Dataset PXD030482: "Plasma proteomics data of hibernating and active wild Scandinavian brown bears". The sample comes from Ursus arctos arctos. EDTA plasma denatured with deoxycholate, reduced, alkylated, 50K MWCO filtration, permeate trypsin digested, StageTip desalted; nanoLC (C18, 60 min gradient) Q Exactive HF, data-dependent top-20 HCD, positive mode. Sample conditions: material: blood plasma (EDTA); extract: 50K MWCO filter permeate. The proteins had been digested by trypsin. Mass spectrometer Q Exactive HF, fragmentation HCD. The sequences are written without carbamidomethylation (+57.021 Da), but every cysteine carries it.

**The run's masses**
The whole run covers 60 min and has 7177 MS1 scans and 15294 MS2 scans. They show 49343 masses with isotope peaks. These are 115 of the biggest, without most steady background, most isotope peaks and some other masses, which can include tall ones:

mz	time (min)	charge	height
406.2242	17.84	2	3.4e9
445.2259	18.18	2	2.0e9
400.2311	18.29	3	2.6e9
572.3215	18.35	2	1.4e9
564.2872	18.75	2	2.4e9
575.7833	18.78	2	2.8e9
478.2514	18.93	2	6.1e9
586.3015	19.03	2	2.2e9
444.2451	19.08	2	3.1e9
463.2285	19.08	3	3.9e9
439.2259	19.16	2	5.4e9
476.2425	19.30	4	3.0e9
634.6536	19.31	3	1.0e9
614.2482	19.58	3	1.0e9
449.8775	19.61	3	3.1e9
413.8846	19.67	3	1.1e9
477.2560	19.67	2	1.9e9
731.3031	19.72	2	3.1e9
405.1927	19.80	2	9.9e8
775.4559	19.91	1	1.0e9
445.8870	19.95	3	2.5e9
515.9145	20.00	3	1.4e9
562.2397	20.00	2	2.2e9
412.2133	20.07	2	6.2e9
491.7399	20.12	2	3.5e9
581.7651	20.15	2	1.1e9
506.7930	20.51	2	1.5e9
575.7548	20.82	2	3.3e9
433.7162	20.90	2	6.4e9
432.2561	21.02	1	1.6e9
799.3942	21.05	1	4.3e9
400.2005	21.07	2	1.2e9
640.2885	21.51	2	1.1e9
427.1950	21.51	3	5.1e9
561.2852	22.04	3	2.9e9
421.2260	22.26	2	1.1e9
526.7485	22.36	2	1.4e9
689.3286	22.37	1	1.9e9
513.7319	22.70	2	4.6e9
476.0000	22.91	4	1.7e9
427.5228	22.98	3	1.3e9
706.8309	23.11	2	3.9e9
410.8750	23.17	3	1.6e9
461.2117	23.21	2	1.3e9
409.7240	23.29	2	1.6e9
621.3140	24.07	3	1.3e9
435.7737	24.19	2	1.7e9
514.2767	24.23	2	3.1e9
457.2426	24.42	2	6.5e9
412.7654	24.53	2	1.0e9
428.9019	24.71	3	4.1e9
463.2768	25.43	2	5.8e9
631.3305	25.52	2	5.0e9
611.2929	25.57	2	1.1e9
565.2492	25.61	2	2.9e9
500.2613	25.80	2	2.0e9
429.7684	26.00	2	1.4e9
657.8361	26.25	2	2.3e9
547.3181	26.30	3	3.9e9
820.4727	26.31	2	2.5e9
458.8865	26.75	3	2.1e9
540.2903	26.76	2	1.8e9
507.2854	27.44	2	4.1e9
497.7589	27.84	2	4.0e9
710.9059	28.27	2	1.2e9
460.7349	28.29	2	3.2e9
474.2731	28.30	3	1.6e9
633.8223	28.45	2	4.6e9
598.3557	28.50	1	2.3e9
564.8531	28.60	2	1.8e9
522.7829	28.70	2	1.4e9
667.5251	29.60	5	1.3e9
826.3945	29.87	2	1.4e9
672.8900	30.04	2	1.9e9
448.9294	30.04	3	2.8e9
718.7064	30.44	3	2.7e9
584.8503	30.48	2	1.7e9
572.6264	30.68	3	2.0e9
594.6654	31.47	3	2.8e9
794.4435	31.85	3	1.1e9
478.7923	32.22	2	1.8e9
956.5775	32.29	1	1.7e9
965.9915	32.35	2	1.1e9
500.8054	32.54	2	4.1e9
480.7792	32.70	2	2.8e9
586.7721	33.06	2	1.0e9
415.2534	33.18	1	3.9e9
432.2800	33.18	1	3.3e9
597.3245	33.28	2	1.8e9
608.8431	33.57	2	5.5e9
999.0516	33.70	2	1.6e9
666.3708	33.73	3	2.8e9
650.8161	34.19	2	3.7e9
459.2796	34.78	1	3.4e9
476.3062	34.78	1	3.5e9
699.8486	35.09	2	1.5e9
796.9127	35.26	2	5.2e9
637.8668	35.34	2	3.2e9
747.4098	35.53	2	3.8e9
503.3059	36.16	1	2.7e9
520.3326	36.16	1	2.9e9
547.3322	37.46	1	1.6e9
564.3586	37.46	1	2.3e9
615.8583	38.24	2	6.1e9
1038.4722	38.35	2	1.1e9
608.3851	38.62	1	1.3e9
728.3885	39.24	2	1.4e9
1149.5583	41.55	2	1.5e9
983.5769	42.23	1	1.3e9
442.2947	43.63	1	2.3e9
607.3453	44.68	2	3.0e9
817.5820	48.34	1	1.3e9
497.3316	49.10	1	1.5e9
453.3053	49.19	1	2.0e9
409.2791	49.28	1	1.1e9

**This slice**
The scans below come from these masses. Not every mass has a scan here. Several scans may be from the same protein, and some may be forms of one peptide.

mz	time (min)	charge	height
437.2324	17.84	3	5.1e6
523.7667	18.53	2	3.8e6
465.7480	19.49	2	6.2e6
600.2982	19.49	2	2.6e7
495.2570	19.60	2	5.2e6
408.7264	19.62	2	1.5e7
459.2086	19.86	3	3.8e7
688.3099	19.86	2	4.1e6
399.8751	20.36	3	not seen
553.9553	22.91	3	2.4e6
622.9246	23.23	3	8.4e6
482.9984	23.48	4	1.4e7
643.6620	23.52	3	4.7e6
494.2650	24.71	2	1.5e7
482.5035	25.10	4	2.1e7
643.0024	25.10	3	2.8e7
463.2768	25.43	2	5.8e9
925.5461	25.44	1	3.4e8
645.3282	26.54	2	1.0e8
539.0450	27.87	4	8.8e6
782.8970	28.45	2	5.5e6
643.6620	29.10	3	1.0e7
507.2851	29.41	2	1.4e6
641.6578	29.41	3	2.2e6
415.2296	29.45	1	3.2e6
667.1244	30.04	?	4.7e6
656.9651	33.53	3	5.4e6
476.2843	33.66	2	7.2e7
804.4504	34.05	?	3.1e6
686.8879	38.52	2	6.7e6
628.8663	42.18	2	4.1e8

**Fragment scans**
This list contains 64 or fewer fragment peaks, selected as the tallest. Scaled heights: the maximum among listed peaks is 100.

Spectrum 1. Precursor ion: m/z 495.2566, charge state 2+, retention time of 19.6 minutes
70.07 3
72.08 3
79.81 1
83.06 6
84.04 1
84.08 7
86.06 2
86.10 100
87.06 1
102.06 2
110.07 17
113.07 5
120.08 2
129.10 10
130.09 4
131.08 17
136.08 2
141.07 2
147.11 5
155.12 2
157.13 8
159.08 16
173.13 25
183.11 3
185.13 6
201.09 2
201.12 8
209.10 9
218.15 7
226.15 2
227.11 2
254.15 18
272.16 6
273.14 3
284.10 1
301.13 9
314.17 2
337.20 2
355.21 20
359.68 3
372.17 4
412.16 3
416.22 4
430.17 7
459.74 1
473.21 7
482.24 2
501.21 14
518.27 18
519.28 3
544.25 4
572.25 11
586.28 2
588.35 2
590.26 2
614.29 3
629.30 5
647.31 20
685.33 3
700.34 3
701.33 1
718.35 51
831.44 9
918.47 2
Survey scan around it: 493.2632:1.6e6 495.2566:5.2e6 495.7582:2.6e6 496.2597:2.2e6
Peak assignments:
147.11: y1 +K
218.15: y2 +A
355.21: y3 +H
518.27: y4 +Y
647.31: y5 +E
718.35: y6 +A
359.68: y6++
831.44: y7 +L
416.22: y7++
918.47: y8 +S
459.74: y8++
159.08: b2 +AS
272.16: b3 +L
129.10: y1-H2O
130.09: y1-NH3
201.12: y2-NH3
337.20: y3-H2O
629.30: y5-H2O
700.34: y6-H2O
701.33: y6-NH3
141.07: b2-H2O
254.15: b3-H2O
131.08: a2
157.13: internal LA-CO
185.13: internal LA
201.09: internal AE
209.10: internal HA
273.14: internal YH-CO
301.13: internal YH
314.17: internal LAE
372.17: internal YHA
412.16: internal EYH-H2O
430.17: internal EYH
501.21: internal AEYH
84.04: immonium E-H2O
84.08: immonium K-NH3
86.10: immonium L/I
102.06: immonium E
110.07: immonium H
136.08: immonium Y
Shortlist:
* ASLAEYHAK - 99%
Protein: Apolipoprotein A-I (APOA1, A0A452S0P0, Ursus americanus)

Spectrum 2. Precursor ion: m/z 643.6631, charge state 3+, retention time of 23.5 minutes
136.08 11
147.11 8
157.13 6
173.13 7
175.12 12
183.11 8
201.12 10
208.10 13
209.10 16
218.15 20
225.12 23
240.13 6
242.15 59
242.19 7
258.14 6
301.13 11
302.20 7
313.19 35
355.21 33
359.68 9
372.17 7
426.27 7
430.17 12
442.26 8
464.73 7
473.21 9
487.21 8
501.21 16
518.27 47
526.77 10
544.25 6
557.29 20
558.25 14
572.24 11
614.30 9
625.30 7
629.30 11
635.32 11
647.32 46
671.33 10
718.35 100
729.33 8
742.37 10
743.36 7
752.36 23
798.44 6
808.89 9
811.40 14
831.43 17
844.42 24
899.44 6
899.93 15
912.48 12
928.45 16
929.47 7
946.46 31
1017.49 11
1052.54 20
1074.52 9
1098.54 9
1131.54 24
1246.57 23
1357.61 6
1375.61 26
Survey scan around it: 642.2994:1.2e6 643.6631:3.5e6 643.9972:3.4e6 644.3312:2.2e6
Compared with scan 1, the neutral mass is about 939.47 Da heavier. The peaks in common include that scan's y1, y2, y3, y4, y5, y6, y6++ and y7. Moved by the same mass: scan 1's b2 to 1098.54 (b11 here).
Peak assignments:
147.11: y1 +K
218.15: y2 +A
355.21: y3 +H
518.27: y4 +Y
647.32: y5 +E
718.35: y6 +A
359.68: y6++
831.43: y7 +L
946.46: y8 +S(fo)
1074.52: y10 +GA
1131.54: y11 +G
1246.57: y12 +D
1375.61: y13 +E
752.36: y14++ +K
844.42: y16++ +AL
242.15: b2 +LQ
313.19: b3 +A
426.27: b4 +L
798.44: b7 +KED
912.48: b9 +GG
1098.54: b11 +AS(fo)
201.12: y2-NH3
629.30: y5-H2O
928.45: y8-H2O
464.73: y8-H2O++
1357.61: y13-H2O
743.36: y14-H2O++
899.44: y17-H2O++
899.93: y17-NH3++
225.12: b2-NH3
209.10: internal HA
240.13: internal KE-H2O
242.19: internal LK
258.14: internal KE
301.13: internal YH
372.17: internal YHA
430.17: internal EYH
442.26: internal ALKE
501.21: internal AEYH
136.08: immonium Y
Shortlist:
* LQALKEDGGAS(fo)LAEYHAK - 90%
Protein: Apolipoprotein A-I (APOA1, A0A452S0P0, Ursus americanus)

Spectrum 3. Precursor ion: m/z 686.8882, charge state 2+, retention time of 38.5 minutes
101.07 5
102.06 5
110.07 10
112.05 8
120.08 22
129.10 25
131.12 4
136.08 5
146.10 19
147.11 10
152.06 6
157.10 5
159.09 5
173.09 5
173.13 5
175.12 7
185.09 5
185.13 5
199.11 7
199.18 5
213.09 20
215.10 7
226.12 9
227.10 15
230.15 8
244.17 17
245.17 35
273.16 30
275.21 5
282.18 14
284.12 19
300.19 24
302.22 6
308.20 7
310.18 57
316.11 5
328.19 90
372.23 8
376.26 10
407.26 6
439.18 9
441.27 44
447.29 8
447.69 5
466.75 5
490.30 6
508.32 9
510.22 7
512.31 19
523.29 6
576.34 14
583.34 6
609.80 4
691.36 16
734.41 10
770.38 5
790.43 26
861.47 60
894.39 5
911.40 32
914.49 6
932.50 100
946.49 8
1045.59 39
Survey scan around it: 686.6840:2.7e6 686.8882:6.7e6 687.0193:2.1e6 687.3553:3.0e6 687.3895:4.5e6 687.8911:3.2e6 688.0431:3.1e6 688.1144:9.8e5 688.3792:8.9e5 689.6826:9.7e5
Peak assignments:
147.11: y1 +K
275.21: y2 +K
376.26: y3 +T
447.29: y4 +A
576.34: y5 +E
691.36: y6 +D
790.43: y7 +V
861.47: y8 +A
932.50: y9 +A
466.75: y9++
1045.59: y10 +L
523.29: y10++
215.10: b2 +(fo)-VS
328.19: b3 +L
441.27: b4 +L
512.31: b5 +A
583.34: b6 +A
129.10: y1-H2O
914.49: y9-H2O
310.18: b3-H2O
300.19: a3
173.09: internal AT
185.13: internal LA
230.15: internal TK
316.11: internal DEA
102.06: immonium E
Shortlist:
* (fo)-VSLLAAVDEATKK - 80%
* VS(fo)LLAAVDEATKK - 5%
The peaks do not settle the modification site.
Protein: Apolipoprotein A-I (APOA1, A0A452S0P0, Ursus americanus)

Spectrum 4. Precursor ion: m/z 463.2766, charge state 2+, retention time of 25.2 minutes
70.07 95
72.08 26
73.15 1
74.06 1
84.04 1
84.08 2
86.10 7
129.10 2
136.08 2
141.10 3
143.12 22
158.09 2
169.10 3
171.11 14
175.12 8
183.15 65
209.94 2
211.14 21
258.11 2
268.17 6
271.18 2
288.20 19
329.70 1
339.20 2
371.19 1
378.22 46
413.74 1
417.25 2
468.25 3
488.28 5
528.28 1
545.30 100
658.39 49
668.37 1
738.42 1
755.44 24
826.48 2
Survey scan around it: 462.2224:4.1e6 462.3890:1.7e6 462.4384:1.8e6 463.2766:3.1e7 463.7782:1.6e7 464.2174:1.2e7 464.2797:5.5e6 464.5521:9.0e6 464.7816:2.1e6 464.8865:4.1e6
Peak assignments:
175.12: y1 +R
288.20: y2 +L
417.25: y3 +E
488.28: y4 +A
545.30: y5 +G
658.39: y6 +L
329.70: y6++
755.44: y7 +P
378.22: y7++
826.48: y8 +A
413.74: y8++
171.11: b2 +VA
268.17: b3 +P
158.09: y1-NH3
271.18: y2-NH3
528.28: y5-NH3
738.42: y7-NH3
143.12: a2
141.10: internal AP-CO
169.10: internal AP
183.15: internal PL-CO
211.14: internal PL
258.11: internal GAE
339.20: internal APLG
371.19: internal LGAE
468.25: internal PLGAE
70.07: immonium P
72.08: immonium V
84.04: immonium E-H2O
86.10: immonium L/I
Shortlist:
* VAPLGAELR - 99%
Protein: Apolipoprotein A-I (APOA1, A0A452S0P0, Ursus americanus)

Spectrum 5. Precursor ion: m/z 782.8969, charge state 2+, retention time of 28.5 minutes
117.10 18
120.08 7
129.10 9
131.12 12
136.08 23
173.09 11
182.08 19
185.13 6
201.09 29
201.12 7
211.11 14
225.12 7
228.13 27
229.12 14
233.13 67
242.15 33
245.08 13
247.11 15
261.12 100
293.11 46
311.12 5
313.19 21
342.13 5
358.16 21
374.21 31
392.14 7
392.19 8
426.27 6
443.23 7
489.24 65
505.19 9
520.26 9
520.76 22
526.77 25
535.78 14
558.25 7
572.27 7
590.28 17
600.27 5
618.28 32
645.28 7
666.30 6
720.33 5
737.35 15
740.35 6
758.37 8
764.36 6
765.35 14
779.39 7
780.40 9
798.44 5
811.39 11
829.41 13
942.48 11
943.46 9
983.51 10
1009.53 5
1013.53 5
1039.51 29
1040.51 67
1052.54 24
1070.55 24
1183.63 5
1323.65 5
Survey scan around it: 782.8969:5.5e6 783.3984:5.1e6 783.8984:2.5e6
Compared with scan 2, the neutral mass is about 364.19 Da lighter. Shared peaks include that scan's b2, b3, b4 and b7.
Peak assignments:
182.08: y1 +Y
311.12: y2 +E
1323.65: y13
242.15: b2 +LQ
313.19: b3 +A
426.27: b4 +L
798.44: b7 +KED
983.51: b10 +GGA
1070.55: b11 +S
535.78: b11++
1183.63: b12 +L
293.11: y2-H2O
225.12: b2-NH3
1052.54: b11-H2O
526.77: b11-H2O++
136.08: immonium Y
Shortlist:
* LQALKEDGGASLAEY - 99%
Protein: Apolipoprotein A-I (APOA1, A0A452S0P0, Ursus americanus)

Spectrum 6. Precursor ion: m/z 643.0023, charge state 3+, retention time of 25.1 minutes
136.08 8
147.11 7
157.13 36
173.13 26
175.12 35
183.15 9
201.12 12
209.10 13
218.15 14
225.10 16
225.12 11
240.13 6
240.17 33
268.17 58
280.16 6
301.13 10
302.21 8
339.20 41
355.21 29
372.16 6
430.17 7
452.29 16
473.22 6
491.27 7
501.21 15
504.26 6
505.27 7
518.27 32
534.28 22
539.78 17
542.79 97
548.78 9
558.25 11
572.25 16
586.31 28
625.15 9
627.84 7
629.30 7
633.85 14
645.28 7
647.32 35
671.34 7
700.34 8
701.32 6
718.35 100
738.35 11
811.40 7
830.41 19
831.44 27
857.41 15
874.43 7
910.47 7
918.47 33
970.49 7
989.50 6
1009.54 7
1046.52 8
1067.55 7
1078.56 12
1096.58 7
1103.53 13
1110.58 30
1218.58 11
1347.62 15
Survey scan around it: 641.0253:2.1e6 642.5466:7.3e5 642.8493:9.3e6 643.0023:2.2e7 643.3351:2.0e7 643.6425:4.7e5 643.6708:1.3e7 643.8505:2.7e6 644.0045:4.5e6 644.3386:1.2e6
Against scan 2, this peptide measures about 1.98 Da lighter. Recurring here: scan 2's y1, y2, y3, y4, y5, y6 and y7. Moved by the same mass: that scan's b11 to 1096.58.
Peak assignments:
147.11: y1 +K
218.15: y2 +A
355.21: y3 +H
518.27: y4 +Y
647.32: y5 +E
718.35: y6 +A
831.44: y7 +L
918.47: y8 +S
989.50: y9 +A
1046.52: y10 +G
1103.53: y11 +G
1218.58: y12 +D
1347.62: y13 +E
738.35: y14++ +K
830.41: y16++ +AL
268.17: b2 +(+26)-LQ
339.20: b3 +A
452.29: b4 +L
1009.54: b10
505.27: b10++
1096.58: b11 +S
548.78: b11++
201.12: y2-NH3
629.30: y5-H2O
700.34: y6-H2O
701.32: y6-NH3
1078.56: b11-H2O
539.78: b11-H2O++
240.17: a2
209.10: internal HA
301.13: internal YH
372.16: internal YHA
430.17: internal EYH
501.21: internal AEYH
136.08: immonium Y
Shortlist:
* (+26)-LQALKEDGGASLAEYHAK - 90%
Protein: Apolipoprotein A-I (APOA1, A0A452S0P0, Ursus americanus)

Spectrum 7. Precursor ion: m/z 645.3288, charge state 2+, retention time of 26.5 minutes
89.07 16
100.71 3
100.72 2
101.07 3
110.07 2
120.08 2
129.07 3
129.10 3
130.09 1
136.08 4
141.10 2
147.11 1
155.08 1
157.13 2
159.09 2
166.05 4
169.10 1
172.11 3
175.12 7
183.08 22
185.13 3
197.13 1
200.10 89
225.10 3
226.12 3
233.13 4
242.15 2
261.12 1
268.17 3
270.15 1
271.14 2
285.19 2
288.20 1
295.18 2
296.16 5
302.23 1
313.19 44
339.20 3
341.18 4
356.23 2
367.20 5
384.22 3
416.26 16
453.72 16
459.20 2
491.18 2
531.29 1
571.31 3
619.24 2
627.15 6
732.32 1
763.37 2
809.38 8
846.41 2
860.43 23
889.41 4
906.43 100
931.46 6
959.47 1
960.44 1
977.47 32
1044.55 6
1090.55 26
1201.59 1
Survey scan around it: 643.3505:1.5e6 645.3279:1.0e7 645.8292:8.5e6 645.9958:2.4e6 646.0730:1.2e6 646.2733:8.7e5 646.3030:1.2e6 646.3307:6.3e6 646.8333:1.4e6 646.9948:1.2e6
Peak assignments:
175.12: y1 +R
288.20: y2 +L
416.26: y3 +Q
531.29: y4 +D
809.38: y6 +YS(fo)
906.43: y7 +P
453.72: y7++
977.47: y8 +A
1090.55: y9 +L
200.10: b2 +AQ
313.19: b3 +L
384.22: b4 +A
889.41: y7-NH3
960.44: y8-NH3
1201.59: y10-NH3
183.08: b2-NH3
295.18: b3-H2O
296.16: b3-NH3
367.20: b4-NH3
172.11: a2
285.19: a3
356.23: a4
141.10: internal AP-CO
157.13: internal LA-CO
169.10: internal AP
185.13: internal LA
233.13: internal PY-CO
242.15: internal QL
261.12: internal PY
491.18: internal PYS(fo)D
619.24: internal PYS(fo)DQ
732.32: internal PYS(fo)DQL
101.07: immonium Q
136.08: immonium Y
Shortlist:
* AQLAPYS(fo)DQLR - 85%
Protein: Apolipoprotein A-I (APOA1, A0A452S0P0, Ursus americanus)

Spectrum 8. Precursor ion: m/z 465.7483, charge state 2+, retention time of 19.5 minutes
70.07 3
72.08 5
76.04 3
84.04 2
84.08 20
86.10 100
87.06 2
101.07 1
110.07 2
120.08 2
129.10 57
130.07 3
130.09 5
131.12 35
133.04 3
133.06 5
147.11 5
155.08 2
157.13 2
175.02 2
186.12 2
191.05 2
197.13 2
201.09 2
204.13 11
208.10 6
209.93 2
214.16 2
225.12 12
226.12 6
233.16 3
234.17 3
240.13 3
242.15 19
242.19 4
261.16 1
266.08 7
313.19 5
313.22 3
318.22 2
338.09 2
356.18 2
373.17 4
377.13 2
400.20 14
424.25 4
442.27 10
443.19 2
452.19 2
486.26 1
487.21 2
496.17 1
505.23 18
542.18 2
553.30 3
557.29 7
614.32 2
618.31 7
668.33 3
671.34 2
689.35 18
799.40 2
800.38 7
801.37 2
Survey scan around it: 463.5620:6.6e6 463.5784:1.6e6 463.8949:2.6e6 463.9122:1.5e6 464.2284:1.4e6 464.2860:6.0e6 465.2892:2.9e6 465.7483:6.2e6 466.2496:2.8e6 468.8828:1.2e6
Compared with scan 5, this peptide measures about 634.30 Da lighter. Shared peaks include that scan's b2 and b3. Moved by the same mass: scan 5's y13 to 689.35 (y7 here).
Peak assignments:
76.04: y1 +G
133.06: y2 +G
377.13: y4 +ED
505.23: y5 +K
618.31: y6 +L
689.35: y7 +A
242.15: b2 +LQ
313.19: b3 +A
487.21: y5-H2O
671.34: y7-H2O
799.40: y8-H2O
800.38: y8-NH3
400.20: y8-H2O++
225.12: b2-NH3
214.16: a2
242.19: internal LK
313.22: internal ALK
373.17: internal KED
442.27: internal ALKE
486.26: internal LKED
84.04: immonium E-H2O
84.08: immonium K-NH3
86.10: immonium L/I
101.07: immonium Q
Shortlist:
* LQALKEDGG - 99%
Protein: Apolipoprotein A-I (APOA1, A0A452S0P0, Ursus americanus)

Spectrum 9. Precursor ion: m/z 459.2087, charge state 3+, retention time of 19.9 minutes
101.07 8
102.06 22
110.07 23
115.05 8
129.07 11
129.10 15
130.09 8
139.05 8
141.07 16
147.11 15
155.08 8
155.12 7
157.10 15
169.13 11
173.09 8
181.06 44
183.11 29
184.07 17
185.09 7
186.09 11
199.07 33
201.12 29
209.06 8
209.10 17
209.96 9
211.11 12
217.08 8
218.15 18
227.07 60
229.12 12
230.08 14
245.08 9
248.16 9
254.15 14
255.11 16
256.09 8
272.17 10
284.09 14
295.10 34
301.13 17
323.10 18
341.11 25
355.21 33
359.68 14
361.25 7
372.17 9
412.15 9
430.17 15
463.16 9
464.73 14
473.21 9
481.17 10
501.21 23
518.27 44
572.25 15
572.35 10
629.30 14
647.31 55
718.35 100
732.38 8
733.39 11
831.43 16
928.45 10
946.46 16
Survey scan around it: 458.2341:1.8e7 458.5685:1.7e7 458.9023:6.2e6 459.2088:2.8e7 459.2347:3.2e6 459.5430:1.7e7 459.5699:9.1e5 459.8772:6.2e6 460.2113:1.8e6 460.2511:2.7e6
Relative to scan 2, the neutral mass is about 553.36 Da lighter. The peaks in common include that scan's y2, y3, y4, y5, y6, y6++, y7 and y8. Shifted by that mass: that scan's b7 to 245.08 (b2 here).
Peak assignments:
147.11: y1 +K
218.15: y2 +A
355.21: y3 +H
518.27: y4 +Y
647.31: y5 +E
718.35: y6 +A
359.68: y6++
831.43: y7 +L
946.46: y8 +S(fo)
245.08: b2 +ED
129.10: y1-H2O
130.09: y1-NH3
201.12: y2-NH3
629.30: y5-H2O
928.45: y8-H2O
464.73: y8-H2O++
227.07: b2-H2O
284.09: b3-H2O
341.11: b4-H2O
102.06: a1
217.08: a2
101.07: internal GA-CO
115.05: internal GG
129.07: internal GA
186.09: internal GGA
209.10: internal HA
211.11: internal S(fo)L-H2O
229.12: internal S(fo)L
230.08: internal DGG
301.13: internal YH
372.17: internal YHA
430.17: internal EYH
501.21: internal AEYH
110.07: immonium H
Shortlist:
* EDGGAS(fo)LAEYHAK - 90%
Protein: Apolipoprotein A-I (APOA1, A0A452S0P0, Ursus americanus)

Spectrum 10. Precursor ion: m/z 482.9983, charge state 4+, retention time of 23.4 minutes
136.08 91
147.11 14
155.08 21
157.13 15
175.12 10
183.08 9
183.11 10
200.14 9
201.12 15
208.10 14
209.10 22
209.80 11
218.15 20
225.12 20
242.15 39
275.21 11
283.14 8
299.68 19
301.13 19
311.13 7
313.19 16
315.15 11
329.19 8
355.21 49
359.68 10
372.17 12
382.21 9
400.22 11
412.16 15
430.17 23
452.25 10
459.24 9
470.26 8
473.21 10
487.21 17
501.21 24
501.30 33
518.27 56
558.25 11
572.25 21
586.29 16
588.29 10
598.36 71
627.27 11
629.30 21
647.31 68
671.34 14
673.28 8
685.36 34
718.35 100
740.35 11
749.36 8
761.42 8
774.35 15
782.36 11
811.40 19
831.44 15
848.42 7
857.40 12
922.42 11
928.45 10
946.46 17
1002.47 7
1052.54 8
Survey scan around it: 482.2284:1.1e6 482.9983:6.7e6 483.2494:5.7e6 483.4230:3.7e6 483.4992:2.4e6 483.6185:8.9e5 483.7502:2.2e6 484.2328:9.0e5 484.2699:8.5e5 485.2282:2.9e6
Same neutral mass as scan 2, at another charge and at about the same time. Shared peaks include scan 2's y2, y3, y4, y5, y6, y6++, y7 and y8.
Peak assignments:
147.11: y1 +K
218.15: y2 +A
355.21: y3 +H
518.27: y4 +Y
647.31: y5 +E
718.35: y6 +A
359.68: y6++
831.44: y7 +L
946.46: y8 +S(fo)
242.15: b2 +LQ
313.19: b3 +A
200.14: y2-H2O
201.12: y2-NH3
629.30: y5-H2O
315.15: y5-H2O++
928.45: y8-H2O
225.12: b2-NH3
209.10: internal HA
301.13: internal YH
372.17: internal YHA
430.17: internal EYH
501.21: internal AEYH
136.08: immonium Y
Shortlist:
* LQALKEDGGAS(fo)LAEYHAK - 90%
Protein: Apolipoprotein A-I (APOA1, A0A452S0P0, Ursus americanus)

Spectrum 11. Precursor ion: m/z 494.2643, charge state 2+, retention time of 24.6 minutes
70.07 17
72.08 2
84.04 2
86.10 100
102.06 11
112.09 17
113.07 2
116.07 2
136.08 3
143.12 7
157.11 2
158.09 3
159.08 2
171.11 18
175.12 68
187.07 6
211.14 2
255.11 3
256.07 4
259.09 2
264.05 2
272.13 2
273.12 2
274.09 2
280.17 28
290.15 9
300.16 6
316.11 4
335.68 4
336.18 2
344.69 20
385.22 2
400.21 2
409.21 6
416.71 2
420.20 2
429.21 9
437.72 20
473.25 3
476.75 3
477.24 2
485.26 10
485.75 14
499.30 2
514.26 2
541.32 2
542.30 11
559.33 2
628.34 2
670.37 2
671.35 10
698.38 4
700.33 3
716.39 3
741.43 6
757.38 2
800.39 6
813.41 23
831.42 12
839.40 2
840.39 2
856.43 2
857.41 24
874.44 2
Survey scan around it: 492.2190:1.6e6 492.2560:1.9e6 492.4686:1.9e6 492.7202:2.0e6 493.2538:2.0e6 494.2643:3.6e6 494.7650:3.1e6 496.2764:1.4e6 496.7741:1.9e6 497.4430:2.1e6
Peak assignments:
175.12: y1 +R
290.15: y2 +D
559.33: y4 +LR
280.17: y4++
344.69: y5++ +E
409.21: y6++ +E
874.44: y7 +G
437.72: y7++
171.11: b2 +LG
300.16: b3 +E
698.38: b6 +ELR
813.41: b7 +D
157.11: y1-H2O
158.09: y1-NH3
272.13: y2-H2O
273.12: y2-NH3
541.32: y4-H2O
542.30: y4-NH3
671.35: y5-NH3
335.68: y5-H2O++
336.18: y5-NH3++
800.39: y6-NH3
400.21: y6-H2O++
856.43: y7-H2O
857.41: y7-NH3
143.12: a2
485.26: p-H2O++
485.75: p-NH3++
159.08: internal GE-CO
187.07: internal GE
259.09: internal EE
316.11: internal GEE
385.22: internal LRD
514.26: internal ELRD
84.04: immonium E-H2O
86.10: immonium L/I
102.06: immonium E
112.09: immonium R-NH3
Shortlist:
* LGEELRDR - 99%
Protein: Apolipoprotein A-I (APOA1, A0A452S0P0, Ursus americanus)

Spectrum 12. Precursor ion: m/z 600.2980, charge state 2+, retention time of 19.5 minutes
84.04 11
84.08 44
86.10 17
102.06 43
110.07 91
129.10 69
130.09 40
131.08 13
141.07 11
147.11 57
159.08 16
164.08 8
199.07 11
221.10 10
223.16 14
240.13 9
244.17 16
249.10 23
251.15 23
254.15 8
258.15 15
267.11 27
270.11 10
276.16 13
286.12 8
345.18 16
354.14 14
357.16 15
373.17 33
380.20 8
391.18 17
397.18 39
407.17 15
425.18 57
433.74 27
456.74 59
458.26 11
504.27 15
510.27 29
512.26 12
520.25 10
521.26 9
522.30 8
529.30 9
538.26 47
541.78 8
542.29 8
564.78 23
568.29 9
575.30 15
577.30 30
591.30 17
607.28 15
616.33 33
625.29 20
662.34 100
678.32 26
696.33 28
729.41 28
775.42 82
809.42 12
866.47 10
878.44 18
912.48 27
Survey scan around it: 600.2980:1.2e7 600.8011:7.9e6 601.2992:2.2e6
Peak assignments:
147.11: y1 +K
276.16: y2 +E
391.18: y3 +S(fo)
504.27: y4 +L
575.30: y5 +A
662.34: y6 +S
775.42: y7 +L
912.48: y8 +H
456.74: y8++
521.26: y9++ +E
564.78: y10++ +S
159.08: b2 +AS
425.18: b4 +EH
538.26: b5 +L
625.29: b6 +S
696.33: b7 +A
809.42: b8 +L
129.10: y1-H2O
130.09: y1-NH3
258.15: y2-H2O
373.17: y3-H2O
512.26: y9-H2O++
141.07: b2-H2O
270.11: b3-H2O
407.17: b4-H2O
520.25: b5-H2O
607.28: b6-H2O
678.32: b7-H2O
131.08: a2
397.18: a4
510.27: a5
591.30: p-H2O++
223.16: internal HL-CO
249.10: internal EH-H2O
251.15: internal HL
267.11: internal EH
354.14: internal SEH
380.20: internal EHL
84.04: immonium E-H2O
84.08: immonium K-NH3
86.10: immonium L/I
102.06: immonium E
110.07: immonium H
Shortlist:
* ASEHLSALS(fo)EK - 90%
Protein: Apolipoprotein A-I (APOA1, A0A452S0P0, Ursus americanus)

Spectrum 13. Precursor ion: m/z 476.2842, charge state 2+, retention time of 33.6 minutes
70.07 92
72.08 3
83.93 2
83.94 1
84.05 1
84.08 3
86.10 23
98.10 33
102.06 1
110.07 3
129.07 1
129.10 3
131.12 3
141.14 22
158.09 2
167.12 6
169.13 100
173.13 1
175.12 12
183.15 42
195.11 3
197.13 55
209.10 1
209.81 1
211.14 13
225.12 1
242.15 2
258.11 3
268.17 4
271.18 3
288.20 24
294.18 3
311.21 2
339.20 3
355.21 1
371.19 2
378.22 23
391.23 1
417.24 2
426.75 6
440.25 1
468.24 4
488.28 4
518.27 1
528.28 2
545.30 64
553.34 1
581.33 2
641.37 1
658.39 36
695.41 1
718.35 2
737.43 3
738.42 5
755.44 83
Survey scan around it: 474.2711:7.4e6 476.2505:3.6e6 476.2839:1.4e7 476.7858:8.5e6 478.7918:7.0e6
Relative to scan 4, the neutral mass is about 26.02 Da heavier. Recurring here: scan 4's y1, y2, y3, y4, y5, y6, y7 and y7++. Moved by the same mass: that scan's b2 to 197.13, b3 to 294.18.
Peak assignments:
175.12: y1 +R
288.20: y2 +L
417.24: y3 +E
488.28: y4 +A
545.30: y5 +G
658.39: y6 +L
755.44: y7 +P
378.22: y7++
197.13: b2 +(+26)-VA
294.18: b3 +P
158.09: y1-NH3
271.18: y2-NH3
528.28: y5-NH3
641.37: y6-NH3
737.43: y7-H2O
738.42: y7-NH3
98.10: a1
169.13: a2
129.07: internal GA
183.15: internal PL-CO
211.14: internal PL
242.15: internal LGA
258.11: internal GAE
268.17: internal PLG
339.20: internal APLG
371.19: internal LGAE
468.24: internal PLGAE
581.33: internal PLGAEL
70.07: immonium P
72.08: immonium V
84.05: immonium E-H2O
86.10: immonium L/I
102.06: immonium E
Shortlist:
* (+26)-VAPLGAELR - 60%
Protein: Apolipoprotein A-I (APOA1, A0A452S0P0, Ursus americanus), if the peptide is right

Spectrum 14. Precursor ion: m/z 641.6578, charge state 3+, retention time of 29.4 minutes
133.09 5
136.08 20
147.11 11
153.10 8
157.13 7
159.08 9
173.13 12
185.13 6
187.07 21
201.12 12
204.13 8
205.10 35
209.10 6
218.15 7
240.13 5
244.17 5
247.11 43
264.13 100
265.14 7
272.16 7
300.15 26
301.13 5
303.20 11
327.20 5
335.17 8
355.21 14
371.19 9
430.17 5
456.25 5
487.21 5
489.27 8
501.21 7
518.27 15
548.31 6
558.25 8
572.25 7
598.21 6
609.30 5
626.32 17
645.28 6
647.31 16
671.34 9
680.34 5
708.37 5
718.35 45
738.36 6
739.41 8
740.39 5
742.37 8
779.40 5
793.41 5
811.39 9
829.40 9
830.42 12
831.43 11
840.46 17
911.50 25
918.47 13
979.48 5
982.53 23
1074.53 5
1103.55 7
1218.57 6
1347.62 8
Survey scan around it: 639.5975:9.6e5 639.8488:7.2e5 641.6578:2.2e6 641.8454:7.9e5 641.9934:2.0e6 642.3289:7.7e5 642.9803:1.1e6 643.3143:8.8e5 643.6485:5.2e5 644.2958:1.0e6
Peak assignments: no assignments
Shortlist: not identified

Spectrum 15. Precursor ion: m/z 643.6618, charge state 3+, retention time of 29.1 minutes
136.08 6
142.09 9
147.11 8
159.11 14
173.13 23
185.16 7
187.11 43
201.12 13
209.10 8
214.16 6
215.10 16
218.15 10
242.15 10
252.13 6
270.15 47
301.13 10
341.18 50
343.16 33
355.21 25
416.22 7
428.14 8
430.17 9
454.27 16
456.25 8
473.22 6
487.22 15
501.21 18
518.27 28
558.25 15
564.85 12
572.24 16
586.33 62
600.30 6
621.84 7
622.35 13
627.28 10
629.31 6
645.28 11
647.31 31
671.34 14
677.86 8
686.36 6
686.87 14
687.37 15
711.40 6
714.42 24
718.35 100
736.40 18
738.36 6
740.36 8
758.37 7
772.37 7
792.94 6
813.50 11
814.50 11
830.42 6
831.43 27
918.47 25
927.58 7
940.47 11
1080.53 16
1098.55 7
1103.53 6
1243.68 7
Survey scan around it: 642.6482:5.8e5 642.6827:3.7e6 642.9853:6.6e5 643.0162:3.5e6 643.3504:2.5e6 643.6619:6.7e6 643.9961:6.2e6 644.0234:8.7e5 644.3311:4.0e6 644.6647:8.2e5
Same neutral mass as scan 10, at another charge, but 6 min later. A modification may sit on another residue here, which would move the fragments between the two sites. Shared peaks include that scan's y1, y2, y3, y4, y5, y6 and y7.
Peak assignments:
147.11: y1 +K
218.15: y2 +A
355.21: y3 +H
518.27: y4 +Y
647.31: y5 +E
718.35: y6 +A
831.43: y7 +L
416.22: y7++
918.47: y8 +S
738.36: y14++
830.42: y16++ +AL
142.09: b1 +(fo)-L
270.15: b2 +Q
341.18: b3 +A
454.27: b4 +L
711.40: b6 +KE
940.47: b9 +DGG
1098.55: b11 +AS
201.12: y2-NH3
629.31: y5-H2O
252.13: b2-H2O
1080.53: b11-H2O
242.15: a2
209.10: internal HA
301.13: internal YH
430.17: internal EYH
501.21: internal AEYH
136.08: immonium Y
Shortlist:
* (fo)-LQALKEDGGASLAEYHAK - 90%
Protein: Apolipoprotein A-I (APOA1, A0A452S0P0, Ursus americanus)

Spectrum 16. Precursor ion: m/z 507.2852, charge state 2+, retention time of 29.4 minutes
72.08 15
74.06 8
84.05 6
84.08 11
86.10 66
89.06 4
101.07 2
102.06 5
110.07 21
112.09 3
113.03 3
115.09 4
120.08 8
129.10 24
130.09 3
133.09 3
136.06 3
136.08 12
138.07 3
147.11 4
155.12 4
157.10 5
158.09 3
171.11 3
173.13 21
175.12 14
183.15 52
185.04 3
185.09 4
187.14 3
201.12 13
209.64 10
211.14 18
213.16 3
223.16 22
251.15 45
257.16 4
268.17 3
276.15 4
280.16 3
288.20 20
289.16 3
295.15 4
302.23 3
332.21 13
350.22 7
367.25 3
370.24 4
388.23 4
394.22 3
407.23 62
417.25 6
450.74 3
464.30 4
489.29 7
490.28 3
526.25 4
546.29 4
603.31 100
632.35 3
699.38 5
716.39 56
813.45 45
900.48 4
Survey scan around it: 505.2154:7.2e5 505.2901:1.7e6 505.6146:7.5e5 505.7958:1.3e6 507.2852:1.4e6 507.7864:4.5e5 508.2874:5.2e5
Peak assignments:
175.12: y1 +R
288.20: y2 +L
417.25: y3 +E
546.29: y4 +E
603.31: y5 +G
716.39: y6 +L
813.45: y7 +P
407.23: y7++
900.48: y8 +S
450.74: y8++
201.12: b2 +LS
158.09: y1-NH3
280.16: b3-H2O
173.13: a2
157.10: internal SP-CO
171.11: internal LG
183.15: internal PL-CO
185.09: internal SP
211.14: internal PL
268.17: internal PLG
526.25: internal PLGEE
84.05: immonium E-H2O
86.10: immonium L/I
102.06: immonium E
112.09: immonium R-NH3
Shortlist:
* LSPLGEELR - 99%
Protein: Apolipoprotein A-I (APOA1, A0A452S0P0, Ursus americanus)

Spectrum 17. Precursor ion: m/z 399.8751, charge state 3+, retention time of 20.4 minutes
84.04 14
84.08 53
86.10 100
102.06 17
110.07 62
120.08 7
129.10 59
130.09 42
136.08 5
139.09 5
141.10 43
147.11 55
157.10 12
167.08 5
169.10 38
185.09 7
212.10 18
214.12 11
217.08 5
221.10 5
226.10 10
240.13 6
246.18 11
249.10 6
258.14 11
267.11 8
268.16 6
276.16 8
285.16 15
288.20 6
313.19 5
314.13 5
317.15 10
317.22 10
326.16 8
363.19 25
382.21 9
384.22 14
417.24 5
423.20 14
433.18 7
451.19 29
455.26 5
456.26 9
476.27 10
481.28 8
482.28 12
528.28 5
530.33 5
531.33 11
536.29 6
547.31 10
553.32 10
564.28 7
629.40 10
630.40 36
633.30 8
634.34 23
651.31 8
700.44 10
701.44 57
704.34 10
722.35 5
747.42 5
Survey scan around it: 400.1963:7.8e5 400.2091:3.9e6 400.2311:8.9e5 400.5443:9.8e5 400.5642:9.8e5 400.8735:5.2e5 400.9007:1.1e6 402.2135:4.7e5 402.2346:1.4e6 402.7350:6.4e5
Peak assignments:
147.11: y1 +K
276.16: y2 +E
363.19: y3 +S
476.27: y4 +L
547.31: y5 +A
634.34: y6 +S
747.42: y7 +L
185.09: b2 +(+26)-AS
314.13: b3 +E
451.19: b4 +H
226.10: b4++
564.28: b5 +L
651.31: b6 +S
326.16: b6++
722.35: b7 +A
129.10: y1-H2O
130.09: y1-NH3
258.14: y2-H2O
167.08: b2-H2O
433.18: b4-H2O
633.30: b6-H2O
317.15: b6-H2O++
704.34: b7-H2O
157.10: a2
423.20: a4
217.08: internal SE
249.10: internal EH-H2O
267.11: internal EH
84.04: immonium E-H2O
84.08: immonium K-NH3
86.10: immonium L/I
102.06: immonium E
110.07: immonium H
Shortlist:
* (+26)-ASEHLSALSEK - 85%
Protein: Apolipoprotein A-I (APOA1, A0A452S0P0, Ursus americanus)

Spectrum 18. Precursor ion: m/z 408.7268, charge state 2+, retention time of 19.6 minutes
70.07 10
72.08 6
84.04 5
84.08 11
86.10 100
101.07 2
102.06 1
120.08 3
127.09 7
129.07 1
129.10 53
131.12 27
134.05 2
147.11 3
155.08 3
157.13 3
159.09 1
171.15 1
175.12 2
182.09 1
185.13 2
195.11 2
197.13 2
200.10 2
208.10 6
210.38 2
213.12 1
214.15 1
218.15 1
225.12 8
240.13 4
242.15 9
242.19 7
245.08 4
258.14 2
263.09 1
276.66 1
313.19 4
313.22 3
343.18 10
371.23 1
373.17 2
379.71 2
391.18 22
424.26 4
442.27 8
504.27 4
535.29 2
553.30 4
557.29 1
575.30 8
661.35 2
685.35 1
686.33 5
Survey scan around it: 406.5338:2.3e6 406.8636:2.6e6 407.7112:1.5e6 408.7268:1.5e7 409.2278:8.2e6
Compared with scan 8, the neutral mass is about 114.04 Da lighter. The peaks in common include scan 8's b2 and b3. Moved by the same mass: scan 8's y4 to 263.09 (y2 here), y5 to 391.18 (y3 here), y6 to 504.27 (y4 here), y7 to 575.30 (y5 here).
Peak assignments:
134.05: y1 +D
263.09: y2 +E
391.18: y3 +K
504.27: y4 +L
575.30: y5 +A
242.15: b2 +LQ
313.19: b3 +A
245.08: y2-H2O
373.17: y3-H2O
557.29: y5-H2O
685.35: y6-H2O
686.33: y6-NH3
343.18: y6-H2O++
225.12: b2-NH3
214.15: a2
157.13: internal AL-CO
185.13: internal AL
200.10: internal QA
240.13: internal KE-H2O
242.19: internal LK
258.14: internal KE
313.22: internal ALK
371.23: internal LKE
442.27: internal ALKE
84.04: immonium E-H2O
84.08: immonium K-NH3
86.10: immonium L/I
101.07: immonium Q
102.06: immonium E
Shortlist:
* LQALKED - 99%
Protein: Apolipoprotein A-I (APOA1, A0A452S0P0, Ursus americanus)

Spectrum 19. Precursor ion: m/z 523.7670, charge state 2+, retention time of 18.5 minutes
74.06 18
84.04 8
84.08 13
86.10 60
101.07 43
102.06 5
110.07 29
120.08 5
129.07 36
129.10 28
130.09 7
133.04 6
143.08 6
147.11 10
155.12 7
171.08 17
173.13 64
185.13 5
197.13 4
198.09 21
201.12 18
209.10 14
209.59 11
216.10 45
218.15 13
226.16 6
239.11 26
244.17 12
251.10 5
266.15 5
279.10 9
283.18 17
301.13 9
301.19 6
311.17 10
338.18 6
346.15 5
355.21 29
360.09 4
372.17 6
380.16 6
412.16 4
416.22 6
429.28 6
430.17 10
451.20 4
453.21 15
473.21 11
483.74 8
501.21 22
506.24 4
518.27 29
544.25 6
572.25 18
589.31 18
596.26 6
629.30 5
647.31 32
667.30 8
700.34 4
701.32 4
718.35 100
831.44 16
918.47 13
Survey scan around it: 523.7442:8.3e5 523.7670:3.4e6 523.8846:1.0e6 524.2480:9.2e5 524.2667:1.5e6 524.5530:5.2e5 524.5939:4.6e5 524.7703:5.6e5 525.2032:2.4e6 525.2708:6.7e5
Relative to scan 1, the neutral mass is about 57.02 Da heavier. Recurring here: scan 1's y2, y3, y4, y5, y6, y7, y7++ and y8. Shifted by that mass: that scan's b2 to 216.10 (b3 here).
Peak assignments:
147.11: y1 +K
218.15: y2 +A
355.21: y3 +H
518.27: y4 +Y
647.31: y5 +E
718.35: y6 +A
831.44: y7 +L
416.22: y7++
918.47: y8 +S
129.07: b2 +GA
216.10: b3 +S
129.10: y1-H2O
130.09: y1-NH3
201.12: y2-NH3
338.18: y3-NH3
629.30: y5-H2O
700.34: y6-H2O
701.32: y6-NH3
198.09: b3-H2O
311.17: b4-H2O
101.07: a2
185.13: internal LA
209.10: internal HA
301.13: internal YH
372.17: internal YHA
412.16: internal EYH-H2O
430.17: internal EYH
501.21: internal AEYH
84.04: immonium E-H2O
84.08: immonium K-NH3
86.10: immonium L/I
102.06: immonium E
110.07: immonium H
Shortlist:
* GASLAEYHAK - 99%
Protein: Apolipoprotein A-I (APOA1, A0A452S0P0, Ursus americanus)

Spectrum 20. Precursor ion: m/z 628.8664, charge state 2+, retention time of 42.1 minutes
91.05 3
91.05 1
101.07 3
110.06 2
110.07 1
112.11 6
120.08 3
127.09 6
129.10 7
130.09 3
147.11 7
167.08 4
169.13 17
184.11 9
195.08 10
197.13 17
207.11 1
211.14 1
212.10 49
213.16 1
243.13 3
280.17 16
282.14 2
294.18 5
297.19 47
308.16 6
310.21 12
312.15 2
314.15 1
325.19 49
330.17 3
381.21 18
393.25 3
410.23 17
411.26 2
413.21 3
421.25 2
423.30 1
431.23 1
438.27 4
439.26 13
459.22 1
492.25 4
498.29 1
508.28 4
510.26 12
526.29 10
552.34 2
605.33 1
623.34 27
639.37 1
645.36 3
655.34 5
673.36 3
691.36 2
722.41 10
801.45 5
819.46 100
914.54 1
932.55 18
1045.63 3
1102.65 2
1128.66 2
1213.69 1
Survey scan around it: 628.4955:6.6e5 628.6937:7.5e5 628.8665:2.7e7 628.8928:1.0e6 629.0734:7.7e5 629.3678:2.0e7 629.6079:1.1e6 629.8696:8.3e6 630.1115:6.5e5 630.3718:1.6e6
Peak assignments:
147.11: y1 +K
294.18: y2 +F
381.21: y3 +S
510.26: y4 +E
623.34: y5 +L
722.41: y6 +V
819.46: y7 +P
410.23: y7++
932.55: y8 +L
1045.63: y9 +L
1102.65: y10 +G
212.10: b2 +(+26)-QG
325.19: b3 +L
438.27: b4 +L
129.10: y1-H2O
130.09: y1-NH3
492.25: y4-H2O
605.33: y5-H2O
801.45: y7-H2O
914.54: y8-H2O
195.08: b2-NH3
308.16: b3-NH3
421.25: b4-NH3
127.09: a1
184.11: a2
297.19: a3
169.13: internal PV-CO
197.13: internal PV
211.14: internal LP
213.16: internal VL
243.13: internal LE
310.21: internal LPV
312.15: internal LES-H2O
330.17: internal LES
423.30: internal LLPV
439.26: internal PVLE
526.29: internal PVLES
673.36: internal PVLESF
101.07: immonium Q
120.08: immonium F
Shortlist:
* (+26)-QGLLPVLESFK - 90%
Protein: Apolipoprotein A-I (APOA1, A0A452S0P0, Ursus americanus)

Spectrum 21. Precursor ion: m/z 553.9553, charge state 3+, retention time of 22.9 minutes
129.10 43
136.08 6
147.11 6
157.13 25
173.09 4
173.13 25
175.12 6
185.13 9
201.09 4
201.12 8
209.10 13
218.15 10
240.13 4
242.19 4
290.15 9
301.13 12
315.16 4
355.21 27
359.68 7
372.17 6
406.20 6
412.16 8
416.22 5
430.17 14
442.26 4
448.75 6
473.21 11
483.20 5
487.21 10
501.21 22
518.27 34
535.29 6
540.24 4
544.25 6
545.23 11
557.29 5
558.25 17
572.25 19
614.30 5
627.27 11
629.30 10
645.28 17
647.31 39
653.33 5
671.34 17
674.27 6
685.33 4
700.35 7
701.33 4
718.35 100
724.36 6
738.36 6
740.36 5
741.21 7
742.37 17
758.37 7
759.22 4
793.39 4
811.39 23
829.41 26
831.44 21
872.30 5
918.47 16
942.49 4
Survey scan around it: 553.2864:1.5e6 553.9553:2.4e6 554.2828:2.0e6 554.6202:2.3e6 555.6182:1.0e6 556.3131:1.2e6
Compared with scan 19, this peptide measures about 613.32 Da heavier. The peaks in common include scan 19's y2, y3, y4, y5, y6, y7, y7++ and y8. Moved by the same mass: scan 19's b3 to 829.41 (b9 here).
Peak assignments:
147.11: y1 +K
218.15: y2 +A
355.21: y3 +H
518.27: y4 +Y
647.31: y5 +E
718.35: y6 +A
359.68: y6++
831.44: y7 +L
416.22: y7++
918.47: y8 +S
738.36: y14++
185.13: b2 +AL
442.26: b4 +KE
557.29: b5 +D
671.34: b7 +GG
742.37: b8 +A
829.41: b9 +S
942.49: b10 +L
653.33: b13++ +AEY
129.10: y1-H2O
201.12: y2-NH3
629.30: y5-H2O
315.16: y5-H2O++
700.35: y6-H2O
701.33: y6-NH3
724.36: b8-H2O
811.39: b9-H2O
406.20: b9-H2O++
157.13: a2
173.09: internal AE-CO
201.09: internal AE
209.10: internal HA
242.19: internal LK
301.13: internal YH
372.17: internal YHA
430.17: internal EYH
501.21: internal AEYH
136.08: immonium Y
Shortlist:
* ALKEDGGASLAEYHAK - 90%
Protein: Apolipoprotein A-I (APOA1, A0A452S0P0, Ursus americanus)

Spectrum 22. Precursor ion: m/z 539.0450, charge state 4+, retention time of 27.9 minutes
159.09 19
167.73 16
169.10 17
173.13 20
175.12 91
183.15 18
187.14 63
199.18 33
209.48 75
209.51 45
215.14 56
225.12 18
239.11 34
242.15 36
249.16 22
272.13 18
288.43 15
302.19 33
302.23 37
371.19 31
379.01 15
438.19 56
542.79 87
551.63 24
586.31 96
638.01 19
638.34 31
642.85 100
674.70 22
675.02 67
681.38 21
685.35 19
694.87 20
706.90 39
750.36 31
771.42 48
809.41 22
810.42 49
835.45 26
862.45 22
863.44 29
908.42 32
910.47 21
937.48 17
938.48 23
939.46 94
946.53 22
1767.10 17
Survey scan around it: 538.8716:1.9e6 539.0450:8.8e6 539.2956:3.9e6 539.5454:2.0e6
Peak assignments:
175.12: y1 +R
542.79: y9++
586.31: y10++ +S
642.85: y11++ +L
706.90: y12++ +K
771.42: y13++ +E
835.45: y14++ +Q
638.01: y16+++ +EL
242.15: b2 +LQ
371.19: b3 +E
272.13: y2-H2O
225.12: b2-NH3
638.34: y16+++ 13C
Shortlist:
* LQELQEKLSPLGEELRDR - 99%
Protein: Apolipoprotein A-I (APOA1, A0A452S0P0, Ursus americanus)

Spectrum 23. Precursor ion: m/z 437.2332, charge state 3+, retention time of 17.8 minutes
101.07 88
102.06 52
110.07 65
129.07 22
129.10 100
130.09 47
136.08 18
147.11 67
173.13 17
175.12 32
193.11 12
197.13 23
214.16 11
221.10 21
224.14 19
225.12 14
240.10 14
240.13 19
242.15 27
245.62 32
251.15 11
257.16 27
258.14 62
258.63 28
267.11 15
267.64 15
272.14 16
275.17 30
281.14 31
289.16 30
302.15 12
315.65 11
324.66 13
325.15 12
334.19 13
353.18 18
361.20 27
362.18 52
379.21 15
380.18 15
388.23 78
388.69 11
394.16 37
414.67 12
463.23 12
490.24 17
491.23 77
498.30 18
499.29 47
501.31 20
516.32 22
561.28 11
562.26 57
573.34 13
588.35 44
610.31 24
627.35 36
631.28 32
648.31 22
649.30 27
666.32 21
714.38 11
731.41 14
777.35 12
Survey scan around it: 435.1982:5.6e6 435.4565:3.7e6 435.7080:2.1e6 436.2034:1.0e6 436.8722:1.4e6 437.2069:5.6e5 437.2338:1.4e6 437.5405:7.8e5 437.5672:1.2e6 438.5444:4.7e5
Peak assignments:
147.11: y1 +K
275.17: y2 +Q
516.32: y4 +QL
731.41: y6 +SQ
242.15: b2 +QL
379.21: b3 +H
666.32: b6 +EAS
129.10: y1-H2O
130.09: y1-NH3
257.16: y2-H2O
258.14: y2-NH3
498.30: y4-H2O
499.29: y4-NH3
627.35: y5-NH3
714.38: y6-NH3
224.14: b2-H2O
225.12: b2-NH3
361.20: b3-H2O
362.18: b3-NH3
490.24: b4-H2O
491.23: b4-NH3
245.62: b4-H2O++
561.28: b5-H2O
562.26: b5-NH3
281.14: b5-H2O++
648.31: b6-H2O
649.30: b6-NH3
324.66: b6-H2O++
325.15: b6-NH3++
777.35: b7-NH3
388.69: b7-H2O++
101.07: a1
214.16: a2
251.15: internal LH
267.11: internal HE
102.06: immonium E
110.07: immonium H
Shortlist:
* QLHEASQQLQK - 99%
Protein: Apolipoprotein B (APOB, A0A452SJS0, Ursus americanus)

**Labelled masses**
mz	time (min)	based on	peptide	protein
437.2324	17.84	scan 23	QLHEASQQLQK	APOB
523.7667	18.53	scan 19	GASLAEYHAK	APOA1
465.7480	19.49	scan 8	LQALKEDGG	APOA1
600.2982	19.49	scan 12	ASEHLSALS(fo)EK	APOA1
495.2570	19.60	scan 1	ASLAEYHAK	APOA1
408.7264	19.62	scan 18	LQALKED	APOA1
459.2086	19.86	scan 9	EDGGAS(fo)LAEYHAK	APOA1
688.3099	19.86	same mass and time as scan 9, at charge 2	EDGGAS(fo)LAEYHAK	APOA1
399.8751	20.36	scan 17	(+26)-ASEHLSALSEK	APOA1
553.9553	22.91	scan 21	ALKEDGGASLAEYHAK	APOA1
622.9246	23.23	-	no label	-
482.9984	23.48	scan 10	LQALKEDGGAS(fo)LAEYHAK	APOA1
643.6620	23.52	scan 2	LQALKEDGGAS(fo)LAEYHAK	APOA1
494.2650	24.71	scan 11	LGEELRDR	APOA1
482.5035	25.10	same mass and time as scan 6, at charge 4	(+26)-LQALKEDGGASLAEYHAK	APOA1
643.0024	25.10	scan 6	(+26)-LQALKEDGGASLAEYHAK	APOA1
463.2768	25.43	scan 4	VAPLGAELR	APOA1
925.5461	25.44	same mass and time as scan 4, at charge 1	VAPLGAELR	APOA1
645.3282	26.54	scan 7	AQLAPYS(fo)DQLR	APOA1
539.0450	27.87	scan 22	LQELQEKLSPLGEELRDR	APOA1
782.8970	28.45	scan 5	LQALKEDGGASLAEY	APOA1
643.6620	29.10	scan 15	(fo)-LQALKEDGGASLAEYHAK	APOA1
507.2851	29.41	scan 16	LSPLGEELR	APOA1
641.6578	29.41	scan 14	no label	-
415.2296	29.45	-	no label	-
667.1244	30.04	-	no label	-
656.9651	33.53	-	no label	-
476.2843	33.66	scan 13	(+26)-VAPLGAELR (uncertain)	APOA1, if the peptide is right
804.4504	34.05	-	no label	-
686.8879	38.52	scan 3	(fo)-VSLLAAVDEATKK (site uncertain)	APOA1
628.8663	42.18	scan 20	(+26)-QGLLPVLESFK	APOA1

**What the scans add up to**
- Scans 1, 2, 3, 4, 5, 6, 7, 8, 9, 10, 11, 12, 15, 16, 17, 18, 19, 20, 21 and 22: 16 peptides of Apolipoprotein A-I (APOA1, A0A452S0P0, Ursus americanus). These scans cover residues 142-150, 157-174, 184-194, 201-229 and 239-262 of its 266 residues. Scan 13 may belong here too.